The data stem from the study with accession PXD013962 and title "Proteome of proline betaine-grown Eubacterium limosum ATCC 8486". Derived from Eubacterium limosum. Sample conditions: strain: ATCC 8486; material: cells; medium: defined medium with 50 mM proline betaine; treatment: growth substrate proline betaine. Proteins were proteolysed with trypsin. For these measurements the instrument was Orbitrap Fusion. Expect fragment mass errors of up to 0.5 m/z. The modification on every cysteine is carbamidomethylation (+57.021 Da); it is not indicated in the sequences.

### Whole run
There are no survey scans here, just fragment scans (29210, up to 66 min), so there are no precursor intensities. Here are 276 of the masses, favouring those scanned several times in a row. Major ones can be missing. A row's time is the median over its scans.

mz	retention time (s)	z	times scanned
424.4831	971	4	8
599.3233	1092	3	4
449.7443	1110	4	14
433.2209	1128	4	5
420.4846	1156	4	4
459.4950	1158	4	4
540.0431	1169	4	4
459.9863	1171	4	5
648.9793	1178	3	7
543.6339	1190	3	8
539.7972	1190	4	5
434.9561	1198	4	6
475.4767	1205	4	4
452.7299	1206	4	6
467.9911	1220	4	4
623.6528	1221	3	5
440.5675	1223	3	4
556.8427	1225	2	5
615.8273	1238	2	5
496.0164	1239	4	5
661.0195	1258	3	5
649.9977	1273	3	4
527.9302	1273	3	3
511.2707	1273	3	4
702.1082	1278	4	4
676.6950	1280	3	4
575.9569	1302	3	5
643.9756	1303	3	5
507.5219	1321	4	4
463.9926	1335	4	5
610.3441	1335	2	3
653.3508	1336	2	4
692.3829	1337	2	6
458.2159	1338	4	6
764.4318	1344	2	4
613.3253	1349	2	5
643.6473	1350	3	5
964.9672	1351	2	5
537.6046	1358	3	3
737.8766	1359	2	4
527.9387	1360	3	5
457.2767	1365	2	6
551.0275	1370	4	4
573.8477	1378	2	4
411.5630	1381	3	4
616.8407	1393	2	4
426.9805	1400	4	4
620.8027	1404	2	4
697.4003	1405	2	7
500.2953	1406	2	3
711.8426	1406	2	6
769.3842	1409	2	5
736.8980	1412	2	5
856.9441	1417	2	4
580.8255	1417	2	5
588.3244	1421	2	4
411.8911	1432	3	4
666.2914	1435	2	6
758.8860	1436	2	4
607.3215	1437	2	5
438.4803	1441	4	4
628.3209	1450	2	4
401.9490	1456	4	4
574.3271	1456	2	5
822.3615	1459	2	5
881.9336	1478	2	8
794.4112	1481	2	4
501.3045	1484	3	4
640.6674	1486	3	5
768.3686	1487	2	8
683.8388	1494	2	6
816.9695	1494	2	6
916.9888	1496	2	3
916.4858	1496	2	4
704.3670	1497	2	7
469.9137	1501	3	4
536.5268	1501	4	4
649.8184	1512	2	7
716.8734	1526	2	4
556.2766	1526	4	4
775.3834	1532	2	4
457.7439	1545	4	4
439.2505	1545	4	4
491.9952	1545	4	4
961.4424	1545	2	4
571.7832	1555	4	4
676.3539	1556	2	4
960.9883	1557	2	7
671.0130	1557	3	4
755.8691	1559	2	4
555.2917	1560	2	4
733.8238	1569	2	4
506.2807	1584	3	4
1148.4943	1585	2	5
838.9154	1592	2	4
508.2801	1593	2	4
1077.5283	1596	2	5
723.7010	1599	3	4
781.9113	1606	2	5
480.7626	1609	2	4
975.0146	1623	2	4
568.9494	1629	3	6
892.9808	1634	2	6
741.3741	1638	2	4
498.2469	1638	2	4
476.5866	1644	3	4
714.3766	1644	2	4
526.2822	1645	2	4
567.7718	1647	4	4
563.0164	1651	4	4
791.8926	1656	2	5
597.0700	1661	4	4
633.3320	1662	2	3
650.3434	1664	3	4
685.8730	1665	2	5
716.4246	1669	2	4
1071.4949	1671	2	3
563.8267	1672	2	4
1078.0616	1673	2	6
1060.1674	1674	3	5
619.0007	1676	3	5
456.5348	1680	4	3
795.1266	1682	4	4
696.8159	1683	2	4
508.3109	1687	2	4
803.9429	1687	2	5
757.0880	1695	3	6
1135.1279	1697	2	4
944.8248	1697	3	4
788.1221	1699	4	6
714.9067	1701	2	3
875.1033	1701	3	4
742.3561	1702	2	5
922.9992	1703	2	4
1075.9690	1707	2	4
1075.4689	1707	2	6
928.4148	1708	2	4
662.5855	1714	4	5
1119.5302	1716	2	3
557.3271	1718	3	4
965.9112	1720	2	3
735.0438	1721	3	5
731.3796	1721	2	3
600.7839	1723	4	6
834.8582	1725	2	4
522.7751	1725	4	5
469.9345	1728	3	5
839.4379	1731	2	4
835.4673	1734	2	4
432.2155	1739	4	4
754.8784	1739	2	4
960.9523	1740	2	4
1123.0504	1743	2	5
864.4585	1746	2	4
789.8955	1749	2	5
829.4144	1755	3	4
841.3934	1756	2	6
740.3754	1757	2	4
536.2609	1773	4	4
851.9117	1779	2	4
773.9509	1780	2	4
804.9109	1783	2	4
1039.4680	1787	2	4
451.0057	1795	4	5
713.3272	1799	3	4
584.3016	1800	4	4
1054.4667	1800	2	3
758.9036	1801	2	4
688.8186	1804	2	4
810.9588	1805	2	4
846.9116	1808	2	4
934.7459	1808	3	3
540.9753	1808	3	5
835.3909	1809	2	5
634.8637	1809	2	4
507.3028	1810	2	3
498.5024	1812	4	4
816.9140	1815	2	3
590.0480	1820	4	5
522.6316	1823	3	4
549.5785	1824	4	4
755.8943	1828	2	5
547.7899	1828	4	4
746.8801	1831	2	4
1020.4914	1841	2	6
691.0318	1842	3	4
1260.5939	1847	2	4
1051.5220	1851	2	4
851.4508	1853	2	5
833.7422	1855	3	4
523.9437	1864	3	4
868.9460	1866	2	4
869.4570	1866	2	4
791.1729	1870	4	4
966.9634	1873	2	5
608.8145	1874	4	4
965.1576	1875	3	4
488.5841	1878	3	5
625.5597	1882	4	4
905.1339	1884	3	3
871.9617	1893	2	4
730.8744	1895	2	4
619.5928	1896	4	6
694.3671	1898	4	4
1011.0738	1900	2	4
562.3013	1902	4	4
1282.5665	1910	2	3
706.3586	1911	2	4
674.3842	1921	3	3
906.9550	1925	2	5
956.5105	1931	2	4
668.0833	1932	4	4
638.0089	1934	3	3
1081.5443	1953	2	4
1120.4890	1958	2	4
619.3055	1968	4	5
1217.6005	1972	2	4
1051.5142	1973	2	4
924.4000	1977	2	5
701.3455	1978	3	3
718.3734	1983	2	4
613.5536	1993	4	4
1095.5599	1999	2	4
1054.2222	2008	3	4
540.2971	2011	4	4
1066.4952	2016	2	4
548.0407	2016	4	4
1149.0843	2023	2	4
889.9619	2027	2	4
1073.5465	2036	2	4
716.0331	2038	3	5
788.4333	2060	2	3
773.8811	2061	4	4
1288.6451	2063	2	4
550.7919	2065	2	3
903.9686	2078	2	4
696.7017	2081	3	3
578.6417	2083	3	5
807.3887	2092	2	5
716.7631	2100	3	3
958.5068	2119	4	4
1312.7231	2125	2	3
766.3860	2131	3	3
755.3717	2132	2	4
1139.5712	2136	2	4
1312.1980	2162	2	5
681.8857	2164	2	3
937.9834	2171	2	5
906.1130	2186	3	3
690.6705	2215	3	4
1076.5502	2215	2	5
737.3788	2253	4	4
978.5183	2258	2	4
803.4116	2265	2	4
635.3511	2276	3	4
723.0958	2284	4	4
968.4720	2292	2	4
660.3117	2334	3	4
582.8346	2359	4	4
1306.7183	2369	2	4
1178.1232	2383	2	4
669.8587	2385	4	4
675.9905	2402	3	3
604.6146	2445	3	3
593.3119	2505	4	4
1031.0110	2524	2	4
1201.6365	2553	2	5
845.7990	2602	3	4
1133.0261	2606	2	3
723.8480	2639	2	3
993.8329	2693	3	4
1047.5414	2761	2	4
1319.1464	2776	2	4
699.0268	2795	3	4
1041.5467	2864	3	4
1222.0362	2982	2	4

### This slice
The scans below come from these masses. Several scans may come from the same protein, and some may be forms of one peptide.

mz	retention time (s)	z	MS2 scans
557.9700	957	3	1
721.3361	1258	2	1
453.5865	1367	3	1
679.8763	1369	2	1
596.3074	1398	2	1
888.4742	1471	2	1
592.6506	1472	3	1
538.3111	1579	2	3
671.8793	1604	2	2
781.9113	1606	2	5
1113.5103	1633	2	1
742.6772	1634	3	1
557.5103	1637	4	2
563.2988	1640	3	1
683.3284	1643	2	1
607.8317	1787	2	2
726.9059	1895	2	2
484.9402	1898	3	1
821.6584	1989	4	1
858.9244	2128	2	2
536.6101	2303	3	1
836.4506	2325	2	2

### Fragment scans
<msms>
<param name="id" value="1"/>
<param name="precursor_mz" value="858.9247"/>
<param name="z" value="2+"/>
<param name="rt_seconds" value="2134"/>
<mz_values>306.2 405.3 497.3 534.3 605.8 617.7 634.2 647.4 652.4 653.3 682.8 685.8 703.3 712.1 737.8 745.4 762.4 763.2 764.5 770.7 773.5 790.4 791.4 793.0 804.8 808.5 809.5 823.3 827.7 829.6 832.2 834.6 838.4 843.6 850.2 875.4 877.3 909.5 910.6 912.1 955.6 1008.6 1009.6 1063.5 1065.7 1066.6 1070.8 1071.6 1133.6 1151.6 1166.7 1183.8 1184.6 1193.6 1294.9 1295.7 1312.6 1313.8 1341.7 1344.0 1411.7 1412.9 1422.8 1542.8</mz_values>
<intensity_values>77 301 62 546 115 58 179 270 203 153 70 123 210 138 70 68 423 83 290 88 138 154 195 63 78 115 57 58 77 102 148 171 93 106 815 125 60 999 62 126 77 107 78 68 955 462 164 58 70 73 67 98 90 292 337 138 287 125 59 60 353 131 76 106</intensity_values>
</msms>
Best candidate: FFQTQGVFDIEVMR [0.99]
Fragment annotation:
ion	m/z
y2	306.2
y3	405.3
y4	534.3
y5	647.4
y6	762.4
y7	909.5
y8	1008.6
y9	1065.7
y10	1193.6
y11	1294.9
y12	1422.8
y12++	712.1
b5	652.4
b7	808.5
b8	955.6
b10	1183.8
b11	1312.6
b12	1411.7
b13	1542.8
y6-NH3	745.4
b5-H2O	634.2
b7-H2O	790.4
b7-NH3	791.4
b10-NH3	1166.7
p-H2O++	850.2
b7 iso1	809.5
y7 iso1	910.6
y8 iso1	1009.6
y9 iso1	1066.6
b10 iso1	1184.6
y11 iso1	1295.7
b11 iso1	1313.8
b12 iso1	1412.9

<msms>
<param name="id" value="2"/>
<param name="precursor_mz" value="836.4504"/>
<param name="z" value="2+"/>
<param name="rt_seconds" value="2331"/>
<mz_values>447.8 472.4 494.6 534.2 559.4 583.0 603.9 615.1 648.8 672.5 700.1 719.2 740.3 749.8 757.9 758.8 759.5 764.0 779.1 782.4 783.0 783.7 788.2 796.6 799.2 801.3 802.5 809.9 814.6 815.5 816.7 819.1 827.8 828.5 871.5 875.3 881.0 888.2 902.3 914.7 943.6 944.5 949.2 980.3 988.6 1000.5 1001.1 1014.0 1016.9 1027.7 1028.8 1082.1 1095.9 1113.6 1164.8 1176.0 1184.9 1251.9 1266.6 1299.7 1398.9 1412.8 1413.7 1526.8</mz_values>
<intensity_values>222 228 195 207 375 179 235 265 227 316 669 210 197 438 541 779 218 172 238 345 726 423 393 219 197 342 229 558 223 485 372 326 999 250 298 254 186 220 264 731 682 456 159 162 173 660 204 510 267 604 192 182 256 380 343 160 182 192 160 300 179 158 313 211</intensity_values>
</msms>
Best candidate: GTDFSHILEIADLLK [0.99]
Fragment annotation:
ion	m/z
y5	559.4
y6	672.5
y8	914.7
y9	1027.7
y10	1164.8
y10++	583.0
y11	1251.9
y12	1398.9
y12++	700.1
b8	871.5
b9	1000.5
b10	1113.6
b12	1299.7
b13	1412.8
y14-H2O++	799.2
b7-H2O	740.3
p-H2O++	827.8
y9 iso1	1028.8

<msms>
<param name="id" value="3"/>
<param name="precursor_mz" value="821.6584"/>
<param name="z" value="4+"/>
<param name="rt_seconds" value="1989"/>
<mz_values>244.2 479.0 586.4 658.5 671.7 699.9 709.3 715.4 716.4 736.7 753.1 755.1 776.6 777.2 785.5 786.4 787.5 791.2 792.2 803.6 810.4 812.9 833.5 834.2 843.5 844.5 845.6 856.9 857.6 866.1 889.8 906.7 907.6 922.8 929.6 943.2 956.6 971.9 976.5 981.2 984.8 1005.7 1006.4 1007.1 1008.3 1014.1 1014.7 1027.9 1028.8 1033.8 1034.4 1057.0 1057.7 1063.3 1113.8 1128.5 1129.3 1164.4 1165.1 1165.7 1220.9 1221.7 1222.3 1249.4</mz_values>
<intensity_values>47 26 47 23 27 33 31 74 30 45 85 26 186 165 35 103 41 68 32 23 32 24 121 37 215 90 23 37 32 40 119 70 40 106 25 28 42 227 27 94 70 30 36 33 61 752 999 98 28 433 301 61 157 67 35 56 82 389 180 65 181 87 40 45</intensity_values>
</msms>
Best candidate: IAGEFVAQLKEEGVCDGAHIMAIGAEENVPK with an M+1 precursor [0.99]
Fragment annotation:
ion	m/z
y2	244.2
y5	586.4
y6	715.4
y7	786.4
y8	843.5
y9	956.6
y17++	906.7
y25+++	889.8
y26+++	922.8
y27+++	971.9
y28+++	1014.7
y29+++	1033.8
b9	929.6
b10	1057.7
b12++	658.5
b20++	1063.3
b21++	1128.5
b21+++	753.1
b22++	1164.4
b22+++	776.6
b23++	1220.9
b24++	1249.4
b24+++	833.5
b28+++	981.2
b29+++	1014.1
y29-H2O+++ or y29-NH3+++	1027.9
y6 iso1	716.4
y7 iso1	787.5
y8 iso1	844.5

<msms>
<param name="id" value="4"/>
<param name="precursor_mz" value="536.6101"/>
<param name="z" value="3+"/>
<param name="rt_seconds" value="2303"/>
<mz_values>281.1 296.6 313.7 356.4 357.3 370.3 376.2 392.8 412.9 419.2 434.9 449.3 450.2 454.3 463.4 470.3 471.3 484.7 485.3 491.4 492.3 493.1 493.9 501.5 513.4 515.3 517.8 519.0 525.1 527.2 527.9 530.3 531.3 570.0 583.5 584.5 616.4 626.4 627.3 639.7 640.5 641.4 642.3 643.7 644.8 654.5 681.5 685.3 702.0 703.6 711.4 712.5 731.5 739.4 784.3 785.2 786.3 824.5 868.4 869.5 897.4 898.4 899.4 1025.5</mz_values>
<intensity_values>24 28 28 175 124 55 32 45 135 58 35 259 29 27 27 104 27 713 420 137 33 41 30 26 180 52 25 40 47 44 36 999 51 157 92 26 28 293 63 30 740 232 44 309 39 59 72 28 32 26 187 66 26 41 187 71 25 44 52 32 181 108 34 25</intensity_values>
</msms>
Best candidate: DMDCYVLAGIIPLK [0.99]
Fragment annotation:
ion	m/z
y3	357.3
y4	470.3
y5	583.5
y6	640.5
y7	711.4
y7++	356.4
y8	824.5
y8++	412.9
y12++	681.5
b5	685.3
b6	784.3
b7	897.4
b7++	449.3
b8++	484.7
b9	1025.5
b9++	513.4
b10++	570.0
b11++	626.4
p-H2O+++	530.3
y4 iso1	471.3
y5 iso1	584.5
y6 iso1	641.4
y7 iso1	712.5
b6 iso1	785.2
b7 iso1	898.4

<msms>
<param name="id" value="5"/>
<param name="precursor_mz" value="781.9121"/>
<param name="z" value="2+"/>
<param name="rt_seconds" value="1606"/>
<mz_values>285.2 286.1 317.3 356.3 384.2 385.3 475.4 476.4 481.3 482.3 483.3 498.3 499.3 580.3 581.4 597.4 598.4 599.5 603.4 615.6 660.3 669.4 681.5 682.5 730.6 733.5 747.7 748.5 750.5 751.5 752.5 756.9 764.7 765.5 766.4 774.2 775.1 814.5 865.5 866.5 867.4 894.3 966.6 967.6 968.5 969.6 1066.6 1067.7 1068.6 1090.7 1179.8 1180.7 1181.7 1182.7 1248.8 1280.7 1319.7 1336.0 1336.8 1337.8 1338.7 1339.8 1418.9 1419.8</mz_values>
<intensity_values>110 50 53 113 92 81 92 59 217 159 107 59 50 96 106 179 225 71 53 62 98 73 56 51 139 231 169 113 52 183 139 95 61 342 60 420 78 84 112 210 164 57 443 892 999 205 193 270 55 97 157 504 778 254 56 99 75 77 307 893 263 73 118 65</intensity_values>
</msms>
Best candidate: VQGVNVTDFQSAAVK [0.90]
Fragment annotation:
ion	m/z
y3	317.3
y5	475.4
y6	603.4
y7	750.5
y8	865.5
y9	966.6
y11	1179.8
y13	1336.0
b3	285.2
b4	384.2
b5	498.3
b6	597.4
y7-NH3	733.5
b5-NH3	481.3
b6-NH3	580.3
b7-NH3	681.5
a4	356.3

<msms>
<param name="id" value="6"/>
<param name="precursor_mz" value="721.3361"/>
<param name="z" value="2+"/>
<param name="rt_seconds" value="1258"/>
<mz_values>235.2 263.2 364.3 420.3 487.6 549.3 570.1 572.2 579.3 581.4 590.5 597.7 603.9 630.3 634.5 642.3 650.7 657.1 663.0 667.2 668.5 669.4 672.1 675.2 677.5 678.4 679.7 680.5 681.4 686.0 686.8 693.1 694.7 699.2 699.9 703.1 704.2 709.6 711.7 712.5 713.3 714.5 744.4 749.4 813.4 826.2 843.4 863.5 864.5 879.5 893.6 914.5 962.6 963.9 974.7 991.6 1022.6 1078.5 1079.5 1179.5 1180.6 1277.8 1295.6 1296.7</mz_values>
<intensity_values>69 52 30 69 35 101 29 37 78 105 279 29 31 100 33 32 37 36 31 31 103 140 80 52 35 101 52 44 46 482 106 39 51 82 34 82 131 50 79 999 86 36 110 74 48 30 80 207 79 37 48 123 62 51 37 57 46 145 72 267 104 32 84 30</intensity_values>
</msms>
Best candidate: VYTSQNAEECLK [0.99]
Fragment annotation:
ion	m/z
y3	420.3
y4	549.3
y5	678.4
y6	749.4
y7	863.5
y8	991.6
y9	1078.5
y10	1179.5
y10++	590.5
b2	263.2
b3	364.3
b5	579.3
b8	893.6
b9	1022.6
b11	1295.6
y10-H2O++	581.4
a2	235.2
p-H2O++	712.5
y7 iso1	864.5
y9 iso1	1079.5
y10 iso1	1180.6
b11 iso1	1296.7

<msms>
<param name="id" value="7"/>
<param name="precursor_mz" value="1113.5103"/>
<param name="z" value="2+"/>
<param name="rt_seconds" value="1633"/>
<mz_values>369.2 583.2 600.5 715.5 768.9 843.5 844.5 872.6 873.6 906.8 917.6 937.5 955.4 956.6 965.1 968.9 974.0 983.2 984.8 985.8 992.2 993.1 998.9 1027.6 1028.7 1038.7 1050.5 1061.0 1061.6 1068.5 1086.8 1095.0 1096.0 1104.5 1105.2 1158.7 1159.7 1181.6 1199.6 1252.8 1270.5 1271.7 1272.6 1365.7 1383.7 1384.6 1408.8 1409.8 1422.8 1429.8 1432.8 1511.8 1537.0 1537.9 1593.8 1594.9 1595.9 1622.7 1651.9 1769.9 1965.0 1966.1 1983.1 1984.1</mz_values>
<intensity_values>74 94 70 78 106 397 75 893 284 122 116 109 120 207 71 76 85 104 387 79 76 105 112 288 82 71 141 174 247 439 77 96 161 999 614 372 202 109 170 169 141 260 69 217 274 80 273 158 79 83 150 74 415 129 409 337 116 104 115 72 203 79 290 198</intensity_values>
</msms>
Best candidate: EEGVCDGAHIMAIGAEENVPK [0.99]
Fragment annotation:
ion	m/z
y6	715.5
y8	843.5
y9	956.6
y10	1027.6
y11	1158.7
y12	1271.7
y13	1408.8
y15	1537.0
y15++	768.9
y16	1651.9
y17++	906.8
y19++	984.8
b9	955.4
b10	1068.5
b11	1199.6
b11++	600.5
b12	1270.5
b13	1383.7
b15	1511.8
b17	1769.9
b19	1983.1
b19++	992.2
b9-H2O	937.5
b10-H2O	1050.5
b11-H2O	1181.6
b13-H2O	1365.7
b14-H2O	1422.8
b16-H2O	1622.7
b19-H2O	1965.0
p-H2O++	1104.5
y8 iso1	844.5
y10 iso1	1028.7
y11 iso1	1159.7
y12 iso1	1272.6
b13 iso1	1384.6
y13 iso1	1409.8
y15 iso1	1537.9
b19-H2O iso1	1966.1
b19 iso1	1984.1

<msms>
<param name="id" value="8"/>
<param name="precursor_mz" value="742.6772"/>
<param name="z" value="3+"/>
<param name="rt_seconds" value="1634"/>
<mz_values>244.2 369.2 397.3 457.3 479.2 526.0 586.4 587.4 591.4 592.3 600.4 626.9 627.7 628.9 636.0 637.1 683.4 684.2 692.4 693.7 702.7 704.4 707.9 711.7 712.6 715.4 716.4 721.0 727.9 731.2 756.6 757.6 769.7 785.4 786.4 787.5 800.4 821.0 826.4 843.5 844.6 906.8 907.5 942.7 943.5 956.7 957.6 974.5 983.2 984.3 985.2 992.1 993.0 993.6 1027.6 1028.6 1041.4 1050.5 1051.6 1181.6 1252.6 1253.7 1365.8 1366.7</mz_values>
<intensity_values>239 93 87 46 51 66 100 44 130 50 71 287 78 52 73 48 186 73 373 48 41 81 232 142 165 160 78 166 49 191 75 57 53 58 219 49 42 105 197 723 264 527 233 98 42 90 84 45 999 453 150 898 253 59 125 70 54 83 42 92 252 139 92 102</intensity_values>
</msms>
The same neutral mass as scan 7, in a different charge state and at about the same time. Recurring here: scan 7's b11++, b19++, y6, y8, y10 and y17++.
Best candidate: EEGVCDGAHIMAIGAEENVPK [0.99]
Fragment annotation:
ion	m/z
y2	244.2
y4	457.3
y5	586.4
y6	715.4
y7	786.4
y8	843.5
y10	1027.6
y17++	906.8
b11++	600.4
b12++	636.0
b13++	692.4
b14++	721.0
b15++	756.6
b16++	821.0
b18++	942.7
b19++	992.1
b4-H2O	397.3
b11-H2O++	591.4
b12-H2O++	626.9
b13-H2O++	683.4
b14-H2O++	711.7
y16++ or y8-NH3	826.4
y5 iso1	587.4
y6 iso1	716.4
y7 iso1	787.5
y8 iso1	844.6
y10 iso1	1028.6

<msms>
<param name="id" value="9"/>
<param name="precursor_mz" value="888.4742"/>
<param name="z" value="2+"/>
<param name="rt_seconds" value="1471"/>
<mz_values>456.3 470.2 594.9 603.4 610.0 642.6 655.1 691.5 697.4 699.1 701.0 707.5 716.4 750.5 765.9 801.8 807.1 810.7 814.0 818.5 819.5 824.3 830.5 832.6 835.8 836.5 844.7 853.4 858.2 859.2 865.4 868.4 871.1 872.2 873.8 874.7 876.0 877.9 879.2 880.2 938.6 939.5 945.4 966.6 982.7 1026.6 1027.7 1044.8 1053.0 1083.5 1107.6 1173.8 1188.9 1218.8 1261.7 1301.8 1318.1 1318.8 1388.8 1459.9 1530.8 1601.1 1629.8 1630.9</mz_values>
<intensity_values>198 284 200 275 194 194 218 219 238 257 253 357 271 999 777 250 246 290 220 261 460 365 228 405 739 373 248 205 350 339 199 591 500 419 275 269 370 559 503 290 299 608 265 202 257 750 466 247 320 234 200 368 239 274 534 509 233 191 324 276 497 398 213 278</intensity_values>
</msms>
Relative to scan 5, the neutral mass is about 213.12 Da heavier. Recurring here: that scan's y6, y7, y8 and y9.
Best candidate: GRVQGVNVTDFQSAAVK [0.99]
Fragment annotation:
ion	m/z
y6	603.4
y7	750.5
y8	865.4
y9	966.6
b10	1026.6
b11	1173.8
b12	1301.8
b13	1388.8
b14	1459.9
b15	1530.8
b15++	765.9
b16	1629.8
y13-NH3	1318.8
b10 iso1	1027.7

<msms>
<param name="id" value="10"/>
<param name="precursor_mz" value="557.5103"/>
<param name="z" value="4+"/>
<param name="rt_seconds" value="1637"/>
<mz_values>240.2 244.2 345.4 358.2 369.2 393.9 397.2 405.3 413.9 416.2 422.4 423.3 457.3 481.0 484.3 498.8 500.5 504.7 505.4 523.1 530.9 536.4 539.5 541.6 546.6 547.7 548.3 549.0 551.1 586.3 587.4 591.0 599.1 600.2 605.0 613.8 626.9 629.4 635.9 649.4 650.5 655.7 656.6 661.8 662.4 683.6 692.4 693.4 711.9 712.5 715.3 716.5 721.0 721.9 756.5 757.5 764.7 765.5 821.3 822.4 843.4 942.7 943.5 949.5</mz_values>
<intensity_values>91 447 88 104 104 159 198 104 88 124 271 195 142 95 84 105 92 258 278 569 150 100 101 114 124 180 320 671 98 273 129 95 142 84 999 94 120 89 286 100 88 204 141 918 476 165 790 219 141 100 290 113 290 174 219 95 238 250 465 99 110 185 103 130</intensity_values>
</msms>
Best candidate: EEGVCDGAHIMAIGAEENVPK with an M+1 precursor [0.99]
Fragment annotation:
ion	m/z
y2	244.2
y4	457.3
y5	586.3
y6	715.3
y8	843.4
y17+++	605.0
b12++	635.9
b13++	692.4
b14++	721.0
b15++	756.5
b16++	821.3
b18++	942.7
b4-H2O	397.2
y5 iso1	587.4
y6 iso1	716.5

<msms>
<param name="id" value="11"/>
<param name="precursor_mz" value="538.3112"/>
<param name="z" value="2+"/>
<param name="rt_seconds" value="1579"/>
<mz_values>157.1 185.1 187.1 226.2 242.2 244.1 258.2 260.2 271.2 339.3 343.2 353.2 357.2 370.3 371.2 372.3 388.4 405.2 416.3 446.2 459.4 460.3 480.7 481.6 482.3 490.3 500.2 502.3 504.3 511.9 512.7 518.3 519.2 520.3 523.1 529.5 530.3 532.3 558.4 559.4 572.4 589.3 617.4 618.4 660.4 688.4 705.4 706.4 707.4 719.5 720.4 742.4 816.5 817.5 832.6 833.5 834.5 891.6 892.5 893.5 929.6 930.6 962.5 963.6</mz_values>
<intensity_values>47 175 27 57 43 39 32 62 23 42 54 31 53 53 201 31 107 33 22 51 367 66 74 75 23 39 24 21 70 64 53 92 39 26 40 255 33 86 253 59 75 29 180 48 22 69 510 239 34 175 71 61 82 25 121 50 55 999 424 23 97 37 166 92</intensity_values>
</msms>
Best candidate: IAGEFVAQLK [0.99]
Fragment annotation:
ion	m/z
y2	260.2
y3	388.4
y4	459.4
y5	558.4
y6	705.4
y7	834.5
y8	891.6
y9	962.5
b2	185.1
b4	371.2
b5	518.3
b6	617.4
b8	816.5
b9	929.6
y3-H2O	370.3
b4-H2O	353.2
b5-H2O	500.2
a2	157.1
a4	343.2
a5	490.3
a7	660.4
p-H2O++	529.5
b4 iso1	372.3
y4 iso1	460.3
b5 iso1	519.2
y5 iso1	559.4
b6 iso1	618.4
y6 iso1	706.4
y8 iso1	892.5
b9 iso1	930.6
y9 iso1	963.6

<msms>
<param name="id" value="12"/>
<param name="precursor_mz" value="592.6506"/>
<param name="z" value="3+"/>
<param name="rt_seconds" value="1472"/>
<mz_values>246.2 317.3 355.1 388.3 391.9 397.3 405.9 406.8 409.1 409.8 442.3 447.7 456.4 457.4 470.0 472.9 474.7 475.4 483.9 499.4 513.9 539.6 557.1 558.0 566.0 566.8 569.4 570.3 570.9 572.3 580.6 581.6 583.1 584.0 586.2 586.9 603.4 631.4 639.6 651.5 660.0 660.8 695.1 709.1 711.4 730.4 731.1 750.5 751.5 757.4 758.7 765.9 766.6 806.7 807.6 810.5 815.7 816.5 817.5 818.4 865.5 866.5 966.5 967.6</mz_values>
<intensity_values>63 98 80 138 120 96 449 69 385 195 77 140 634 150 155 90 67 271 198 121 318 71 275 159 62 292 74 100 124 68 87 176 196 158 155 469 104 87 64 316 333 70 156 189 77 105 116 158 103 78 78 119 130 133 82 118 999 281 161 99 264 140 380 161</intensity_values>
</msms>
Same neutral mass as scan 9, in a different charge state and at about the same time. Shared peaks include that scan's b15++, y6, y7, y8 and y9.
Best candidate: GRVQGVNVTDFQSAAVK [0.99]
Fragment annotation:
ion	m/z
y2	246.2
y3	317.3
y4	388.3
y5	475.4
y6	603.4
y7	750.5
y8	865.5
y9	966.5
y9++	483.9
b7	711.4
b8	810.5
b8++	405.9
b9++	456.4
b10++	513.9
b12++	651.5
b13++	695.1
b14++	730.4
b15++	765.9
b16++	815.7
y9-H2O++	474.7
a6	569.4
p-H2O+++	586.9
y8 iso1	866.5
y9 iso1	967.6

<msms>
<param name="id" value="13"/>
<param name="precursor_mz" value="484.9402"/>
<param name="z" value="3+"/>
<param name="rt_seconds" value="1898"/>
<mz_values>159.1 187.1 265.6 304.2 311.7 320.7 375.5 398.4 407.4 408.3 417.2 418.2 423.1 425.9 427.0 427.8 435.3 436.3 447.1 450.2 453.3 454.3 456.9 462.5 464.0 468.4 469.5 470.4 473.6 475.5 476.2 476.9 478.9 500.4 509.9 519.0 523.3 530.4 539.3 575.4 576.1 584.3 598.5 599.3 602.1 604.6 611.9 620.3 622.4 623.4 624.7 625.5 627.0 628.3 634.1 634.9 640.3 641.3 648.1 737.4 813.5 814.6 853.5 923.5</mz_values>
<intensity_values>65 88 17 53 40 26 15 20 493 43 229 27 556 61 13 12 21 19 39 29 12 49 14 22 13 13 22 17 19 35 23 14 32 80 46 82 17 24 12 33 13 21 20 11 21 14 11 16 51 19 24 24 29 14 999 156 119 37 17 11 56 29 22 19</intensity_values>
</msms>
Best candidate: SVPGISVPDALIER [0.99]
Fragment annotation:
ion	m/z
y2	304.2
y3	417.2
y4	530.4
y7	813.5
y7++	407.4
y9++	500.4
y12++	634.1
b2	187.1
b5	454.3
b7	640.3
b7++	320.7
b8	737.4
b10	923.5
b11++	519.0
b12++	575.4
y5-NH3	584.3
b7-H2O	622.4
b7-H2O++	311.7
b11-H2O++	509.9
a2	159.1
y3 iso1	418.2
b7-H2O iso1	623.4
b7 iso1	641.3
y7 iso1	814.6

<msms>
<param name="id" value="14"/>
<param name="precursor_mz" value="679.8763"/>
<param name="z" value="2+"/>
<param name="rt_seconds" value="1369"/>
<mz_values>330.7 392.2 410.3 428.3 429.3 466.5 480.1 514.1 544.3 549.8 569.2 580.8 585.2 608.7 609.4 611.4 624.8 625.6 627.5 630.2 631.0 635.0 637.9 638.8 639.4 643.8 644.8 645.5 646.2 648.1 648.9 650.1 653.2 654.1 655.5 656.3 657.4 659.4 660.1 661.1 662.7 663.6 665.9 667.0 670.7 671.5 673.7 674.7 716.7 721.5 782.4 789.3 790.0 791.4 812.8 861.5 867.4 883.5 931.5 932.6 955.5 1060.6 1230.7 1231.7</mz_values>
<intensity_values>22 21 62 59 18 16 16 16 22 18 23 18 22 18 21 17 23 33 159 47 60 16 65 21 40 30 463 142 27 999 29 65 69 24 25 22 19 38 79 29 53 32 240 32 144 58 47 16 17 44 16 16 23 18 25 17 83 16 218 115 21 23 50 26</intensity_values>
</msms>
Best candidate: KGLEPILQM[+15.9949]TGR [0.90]
Fragment annotation:
ion	m/z
y6	721.5
y8	931.5
y9	1060.6
y11	1230.7
b4	428.3
b4-H2O	410.3
p-H2O++	670.7
b4 iso1	429.3
y8 iso1	932.6
y11 iso1	1231.7

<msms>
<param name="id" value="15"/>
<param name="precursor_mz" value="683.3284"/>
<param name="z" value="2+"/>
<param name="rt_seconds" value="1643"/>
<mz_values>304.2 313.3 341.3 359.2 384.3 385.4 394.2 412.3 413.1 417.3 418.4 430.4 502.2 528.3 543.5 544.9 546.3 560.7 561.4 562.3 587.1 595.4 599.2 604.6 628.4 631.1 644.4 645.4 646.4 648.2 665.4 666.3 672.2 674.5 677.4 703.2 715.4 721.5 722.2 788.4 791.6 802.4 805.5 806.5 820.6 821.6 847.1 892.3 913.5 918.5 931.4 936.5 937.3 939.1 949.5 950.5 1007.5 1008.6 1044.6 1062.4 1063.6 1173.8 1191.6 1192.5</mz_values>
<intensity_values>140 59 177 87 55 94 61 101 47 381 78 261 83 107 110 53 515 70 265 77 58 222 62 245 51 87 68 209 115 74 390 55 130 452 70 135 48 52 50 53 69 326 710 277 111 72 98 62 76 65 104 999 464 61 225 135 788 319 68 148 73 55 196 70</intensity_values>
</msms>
Best candidate: ASSLAMCVELER [0.99]
Fragment annotation:
ion	m/z
y2	304.2
y3	417.3
y4	546.3
y5	645.4
y6	805.5
y7	936.5
y8	1007.5
y9++	560.7
y10++	604.6
b4	359.2
b5	430.4
b6	561.4
b7	721.5
b9	949.5
b10	1062.4
b11	1191.6
y4-H2O	528.3
y5-NH3	628.4
y6-NH3	788.4
y7-H2O	918.5
y10-H2O++	595.4
b4-H2O	341.3
b5-H2O	412.3
b8-H2O	802.4
b9-H2O	931.4
b10-H2O	1044.6
p-H2O++	674.5
y3 iso1	418.4
b6 iso1	562.3
y5 iso1	646.4
y6 iso1	806.5
y7 iso1	937.3
b9 iso1	950.5
y8 iso1	1008.6
b10 iso1	1063.6
b11 iso1	1192.5

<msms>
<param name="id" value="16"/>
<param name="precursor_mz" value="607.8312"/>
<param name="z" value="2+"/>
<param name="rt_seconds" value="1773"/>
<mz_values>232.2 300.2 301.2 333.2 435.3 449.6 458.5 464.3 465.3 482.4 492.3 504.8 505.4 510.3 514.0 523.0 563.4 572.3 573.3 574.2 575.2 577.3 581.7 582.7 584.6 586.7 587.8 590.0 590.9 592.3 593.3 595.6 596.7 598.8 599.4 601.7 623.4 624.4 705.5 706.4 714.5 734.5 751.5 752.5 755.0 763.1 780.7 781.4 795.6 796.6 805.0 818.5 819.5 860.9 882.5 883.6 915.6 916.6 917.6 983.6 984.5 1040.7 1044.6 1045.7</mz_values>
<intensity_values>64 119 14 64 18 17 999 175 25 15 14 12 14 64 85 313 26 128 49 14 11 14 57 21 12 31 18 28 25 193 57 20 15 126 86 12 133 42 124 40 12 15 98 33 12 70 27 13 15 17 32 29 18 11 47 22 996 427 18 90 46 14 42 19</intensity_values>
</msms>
Best candidate: GLEPILQMTGR [0.99]
Fragment annotation:
ion	m/z
y2	232.2
y3	333.2
y4	464.3
y5	592.3
y6	705.5
y7	818.5
y8	915.6
y8++	458.5
y9	1044.6
y9++	523.0
b3	300.2
b5	510.3
b6	623.4
b7	751.5
b8	882.5
b9	983.6
y9-H2O++	514.0
p-H2O++	598.8
y4 iso1	465.3
y5 iso1	593.3
b6 iso1	624.4
y6 iso1	706.4
b7 iso1	752.5
y7 iso1	819.5
b8 iso1	883.6
y8 iso1	916.6
b9 iso1	984.5
y9 iso1	1045.7

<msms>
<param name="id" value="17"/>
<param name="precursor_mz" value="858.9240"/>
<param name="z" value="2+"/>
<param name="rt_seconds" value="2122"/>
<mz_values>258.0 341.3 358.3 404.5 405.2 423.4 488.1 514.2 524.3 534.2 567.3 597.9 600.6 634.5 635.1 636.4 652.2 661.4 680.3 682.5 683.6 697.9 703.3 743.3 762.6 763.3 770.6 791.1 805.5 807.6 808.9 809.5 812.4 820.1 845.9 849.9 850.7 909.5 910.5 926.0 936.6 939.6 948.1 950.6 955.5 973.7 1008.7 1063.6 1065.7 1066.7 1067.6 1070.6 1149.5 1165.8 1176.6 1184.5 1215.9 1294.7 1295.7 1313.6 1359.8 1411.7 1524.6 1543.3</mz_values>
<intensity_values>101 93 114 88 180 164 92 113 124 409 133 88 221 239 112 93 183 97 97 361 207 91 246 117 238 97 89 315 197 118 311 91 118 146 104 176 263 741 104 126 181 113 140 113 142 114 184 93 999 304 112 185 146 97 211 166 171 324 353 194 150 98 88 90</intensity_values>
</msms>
Same precursor as scan 1 and at about the same time. Shared peaks include that scan's b8, b12, y4, y6, y7, y8, y9 and y11.
Best candidate: FFQTQGVFDIEVMR [0.99]
Fragment annotation:
ion	m/z
y4	534.2
y6	762.6
y7	909.5
y8	1008.7
y9	1065.7
y11	1294.7
b3	423.4
b4	524.3
b5	652.2
b8	955.5
b9	1070.6
b12	1411.7
y10-NH3	1176.6
b5-H2O	634.5
b10-H2O	1165.8
b11-NH3	1295.7
y3 or b3-H2O	405.2
p-H2O++	849.9
y7 iso1	910.5
y9 iso1	1066.7

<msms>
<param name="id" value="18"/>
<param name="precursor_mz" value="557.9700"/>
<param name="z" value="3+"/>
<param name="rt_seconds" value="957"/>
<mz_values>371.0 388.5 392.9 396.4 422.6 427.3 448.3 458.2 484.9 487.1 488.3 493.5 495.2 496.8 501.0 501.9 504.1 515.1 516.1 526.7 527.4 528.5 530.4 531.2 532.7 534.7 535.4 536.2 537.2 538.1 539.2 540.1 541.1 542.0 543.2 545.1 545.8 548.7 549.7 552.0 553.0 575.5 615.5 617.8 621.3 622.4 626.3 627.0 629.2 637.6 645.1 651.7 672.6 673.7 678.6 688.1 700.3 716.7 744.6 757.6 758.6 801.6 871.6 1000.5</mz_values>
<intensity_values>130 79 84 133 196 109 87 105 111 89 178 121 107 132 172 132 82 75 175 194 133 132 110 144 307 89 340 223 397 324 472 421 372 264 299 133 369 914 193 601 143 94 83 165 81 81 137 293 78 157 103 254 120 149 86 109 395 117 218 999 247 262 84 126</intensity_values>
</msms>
The same neutral mass as scan 2, at another charge, but 23 min earlier. The peaks in common include that scan's b8, b9, y6 and y12++.
Best candidate: GTDFSHILEIADLLK [0.99]
Fragment annotation:
ion	m/z
y4	488.3
y6	672.6
y7	801.6
y8++	458.2
y12++	700.3
y13++	757.6
y14+++	539.2
b8	871.6
b9	1000.5
b9++	501.0
p-H2O+++	552.0

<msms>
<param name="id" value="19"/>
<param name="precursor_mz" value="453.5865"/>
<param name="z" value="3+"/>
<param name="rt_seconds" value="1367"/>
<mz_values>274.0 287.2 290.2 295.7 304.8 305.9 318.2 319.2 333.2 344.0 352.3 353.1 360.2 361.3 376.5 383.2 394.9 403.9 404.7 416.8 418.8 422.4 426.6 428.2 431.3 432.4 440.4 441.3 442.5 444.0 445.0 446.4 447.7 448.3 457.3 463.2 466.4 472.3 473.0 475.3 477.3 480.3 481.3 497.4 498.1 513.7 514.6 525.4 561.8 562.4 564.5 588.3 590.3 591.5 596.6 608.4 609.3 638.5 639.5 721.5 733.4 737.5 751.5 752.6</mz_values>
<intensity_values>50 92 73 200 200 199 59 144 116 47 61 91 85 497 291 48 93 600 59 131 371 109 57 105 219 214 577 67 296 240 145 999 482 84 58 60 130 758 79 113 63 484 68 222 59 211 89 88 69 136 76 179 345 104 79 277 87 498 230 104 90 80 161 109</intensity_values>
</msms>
Best candidate: KGLEPILQM[+15.9949]TGR [0.99]
Fragment annotation:
ion	m/z
y3	333.2
y4	480.3
y5	608.4
y6	721.5
y6++	361.3
y8++	466.4
b4	428.2
b5	525.4
b6	638.5
b7	751.5
b7++	376.5
b8++	440.4
b10++	564.5
p-H2O+++	447.7
y4 iso1	481.3
y5 iso1	609.3
b6 iso1	639.5

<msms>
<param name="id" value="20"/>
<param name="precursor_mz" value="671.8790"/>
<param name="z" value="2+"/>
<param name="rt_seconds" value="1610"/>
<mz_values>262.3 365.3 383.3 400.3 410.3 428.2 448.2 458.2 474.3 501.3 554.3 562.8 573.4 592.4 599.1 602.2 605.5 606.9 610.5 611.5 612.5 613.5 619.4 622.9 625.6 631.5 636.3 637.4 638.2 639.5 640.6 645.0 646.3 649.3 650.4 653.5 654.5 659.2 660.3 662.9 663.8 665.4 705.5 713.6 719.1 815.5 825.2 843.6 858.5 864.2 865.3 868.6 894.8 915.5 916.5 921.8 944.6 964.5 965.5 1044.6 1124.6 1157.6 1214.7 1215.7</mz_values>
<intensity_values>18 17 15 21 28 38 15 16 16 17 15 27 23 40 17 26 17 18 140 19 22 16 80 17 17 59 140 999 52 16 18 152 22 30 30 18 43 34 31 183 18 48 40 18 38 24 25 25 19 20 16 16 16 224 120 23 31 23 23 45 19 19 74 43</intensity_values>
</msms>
Against scan 19, the neutral mass is about 15.99 Da lighter. Shared peaks include that scan's b4. Moved by the same mass: that scan's y5 to 592.4, y6 to 705.5.
Best candidate: KGLEPILQMTGR [0.99]
Fragment annotation:
ion	m/z
y5	592.4
y6	705.5
y8	915.5
y9	1044.6
y11	1214.7
b4	428.2
b4-H2O	410.3
a4	400.3
a6	610.5
p-H2O++	662.9
y8 iso1	916.5
y11 iso1	1215.7

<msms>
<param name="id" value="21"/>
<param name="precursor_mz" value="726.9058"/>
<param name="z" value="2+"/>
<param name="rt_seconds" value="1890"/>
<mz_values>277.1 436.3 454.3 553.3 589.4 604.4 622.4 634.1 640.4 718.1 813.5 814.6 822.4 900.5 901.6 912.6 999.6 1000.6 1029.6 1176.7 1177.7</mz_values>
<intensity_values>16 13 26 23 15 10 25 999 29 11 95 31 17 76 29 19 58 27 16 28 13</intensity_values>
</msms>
Same neutral mass as scan 13, at another charge and at about the same time. Recurring here: scan 13's b5, b7, y7 and y12++.
Best candidate: SVPGISVPDALIER [0.90]
Fragment annotation:
ion	m/z
y7	813.5
y8	912.6
y9	999.6
y12++	634.1
b5	454.3
b7	640.4
b5-H2O	436.3
b7-H2O	622.4
y7 iso1	814.6
y9 iso1	1000.6

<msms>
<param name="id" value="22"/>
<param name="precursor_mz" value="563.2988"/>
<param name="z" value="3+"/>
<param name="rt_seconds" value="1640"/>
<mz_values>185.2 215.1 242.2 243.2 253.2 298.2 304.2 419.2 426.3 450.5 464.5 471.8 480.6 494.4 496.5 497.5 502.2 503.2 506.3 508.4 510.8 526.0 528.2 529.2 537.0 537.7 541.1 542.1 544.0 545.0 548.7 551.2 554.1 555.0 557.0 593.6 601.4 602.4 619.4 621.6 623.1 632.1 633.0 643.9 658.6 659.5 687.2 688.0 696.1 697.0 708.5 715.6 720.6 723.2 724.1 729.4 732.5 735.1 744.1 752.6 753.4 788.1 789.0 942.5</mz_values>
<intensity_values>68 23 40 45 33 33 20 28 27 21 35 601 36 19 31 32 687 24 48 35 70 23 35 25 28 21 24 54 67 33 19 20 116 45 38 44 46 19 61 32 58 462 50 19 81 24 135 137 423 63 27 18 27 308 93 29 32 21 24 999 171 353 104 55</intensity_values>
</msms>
Best candidate: IAIQGEM[+15.9949]LSAGHFGIK [0.99]
Fragment annotation:
ion	m/z
y5	601.4
y6	658.6
y7	729.4
y12++	632.1
y13++	696.1
y14++	752.6
y14+++	502.2
y15++	788.1
b2	185.2
b3	298.2
b4	426.3
y5 iso1	602.4
y6 iso1	659.5

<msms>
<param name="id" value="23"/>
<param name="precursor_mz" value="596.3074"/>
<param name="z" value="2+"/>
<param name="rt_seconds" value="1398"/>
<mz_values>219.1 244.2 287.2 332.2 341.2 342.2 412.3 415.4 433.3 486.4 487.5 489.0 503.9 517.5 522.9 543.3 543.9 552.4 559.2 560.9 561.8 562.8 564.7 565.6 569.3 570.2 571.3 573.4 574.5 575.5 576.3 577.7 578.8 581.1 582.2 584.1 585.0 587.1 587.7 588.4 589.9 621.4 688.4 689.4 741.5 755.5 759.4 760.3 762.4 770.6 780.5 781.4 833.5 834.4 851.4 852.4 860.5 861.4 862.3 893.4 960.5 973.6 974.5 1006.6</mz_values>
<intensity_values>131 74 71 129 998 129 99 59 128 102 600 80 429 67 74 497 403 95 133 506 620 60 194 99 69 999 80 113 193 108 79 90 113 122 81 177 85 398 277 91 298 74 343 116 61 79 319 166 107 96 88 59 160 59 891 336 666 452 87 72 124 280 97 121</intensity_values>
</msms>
Best candidate: FAITAEM[+15.9949]APPK [0.99]
Fragment annotation:
ion	m/z
y2	244.2
y3	341.2
y4	412.3
y6	688.4
y7	759.4
y8	860.5
y9	973.6
y9++	487.5
y10++	522.9
b2	219.1
b3	332.2
b4	433.3
b7	780.5
b8	851.4
y7-H2O	741.5
b4-H2O	415.4
b5-H2O	486.4
b7-H2O	762.4
b8-H2O	833.5
p-H2O++	587.1
y6 iso1	689.4
y7 iso1	760.3
b8 iso1	852.4
y8 iso1	861.4
y9 iso1	974.5

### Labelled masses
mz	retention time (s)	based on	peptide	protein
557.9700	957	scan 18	GTDFSHILEIADLLK	Methylenetetrahydrofolate reductase (A0AAC9QY83)
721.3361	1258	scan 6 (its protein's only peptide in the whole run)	VYTSQNAEECLK	Stage 0 sporulation protein A homolog (A0AAC9W3Y0) (rests on one peptide)
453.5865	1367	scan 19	KGLEPILQM[+15.9949]TGR	Methylenetetrahydrofolate reductase (A0AAC9QY83)
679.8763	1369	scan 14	KGLEPILQM[+15.9949]TGR	Methylenetetrahydrofolate reductase (A0AAC9QY83)
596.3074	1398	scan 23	FAITAEM[+15.9949]APPK	Methylenetetrahydrofolate reductase (A0AAC9QY83)
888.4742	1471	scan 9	GRVQGVNVTDFQSAAVK	Methylenetetrahydrofolate reductase (A0AAC9QY83)
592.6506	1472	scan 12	GRVQGVNVTDFQSAAVK	Methylenetetrahydrofolate reductase (A0AAC9QY83)
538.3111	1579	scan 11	IAGEFVAQLK	Methylenetetrahydrofolate reductase (A0AAC9QY83)
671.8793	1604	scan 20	KGLEPILQMTGR	Methylenetetrahydrofolate reductase (A0AAC9QY83)
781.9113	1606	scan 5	VQGVNVTDFQSAAVK	Methylenetetrahydrofolate reductase (A0AAC9QY83)
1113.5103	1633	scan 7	EEGVCDGAHIMAIGAEENVPK	Methylenetetrahydrofolate reductase (A0AAC9QY83)
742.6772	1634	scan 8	EEGVCDGAHIMAIGAEENVPK	Methylenetetrahydrofolate reductase (A0AAC9QY83)
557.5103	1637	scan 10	EEGVCDGAHIMAIGAEENVPK with an M+1 precursor	Methylenetetrahydrofolate reductase (A0AAC9QY83)
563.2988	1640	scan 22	IAIQGEM[+15.9949]LSAGHFGIK	Methylenetetrahydrofolate reductase (A0AAC9QY83)
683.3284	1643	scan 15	ASSLAMCVELER	Methylenetetrahydrofolate reductase (A0AAC9QY83)
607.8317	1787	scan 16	GLEPILQMTGR	Methylenetetrahydrofolate reductase (A0AAC9QY83)
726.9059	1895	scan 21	SVPGISVPDALIER	Methylenetetrahydrofolate reductase (A0AAC9QY83)
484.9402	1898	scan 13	SVPGISVPDALIER	Methylenetetrahydrofolate reductase (A0AAC9QY83)
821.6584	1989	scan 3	IAGEFVAQLKEEGVCDGAHIMAIGAEENVPK with an M+1 precursor	Methylenetetrahydrofolate reductase (A0AAC9QY83)
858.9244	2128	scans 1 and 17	FFQTQGVFDIEVMR	Methylenetetrahydrofolate reductase (A0AAC9QY83)
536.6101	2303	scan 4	DMDCYVLAGIIPLK	Methylenetetrahydrofolate reductase (A0AAC9QY83)
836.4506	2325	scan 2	GTDFSHILEIADLLK	Methylenetetrahydrofolate reductase (A0AAC9QY83)

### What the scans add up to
- Scans 1, 2, 3, 4, 5, 7, 8, 9, 10, 11, 12, 13, 14, 15, 16, 17, 18, 19, 20, 21, 22 and 23: 14 peptides of Methylenetetrahydrofolate reductase (B2M23_04865, A0AAC9QY83). These scans cover residues 14-80, 85-100, 183-196, 204-217, 228-241 and 255-285 of its 292 residues.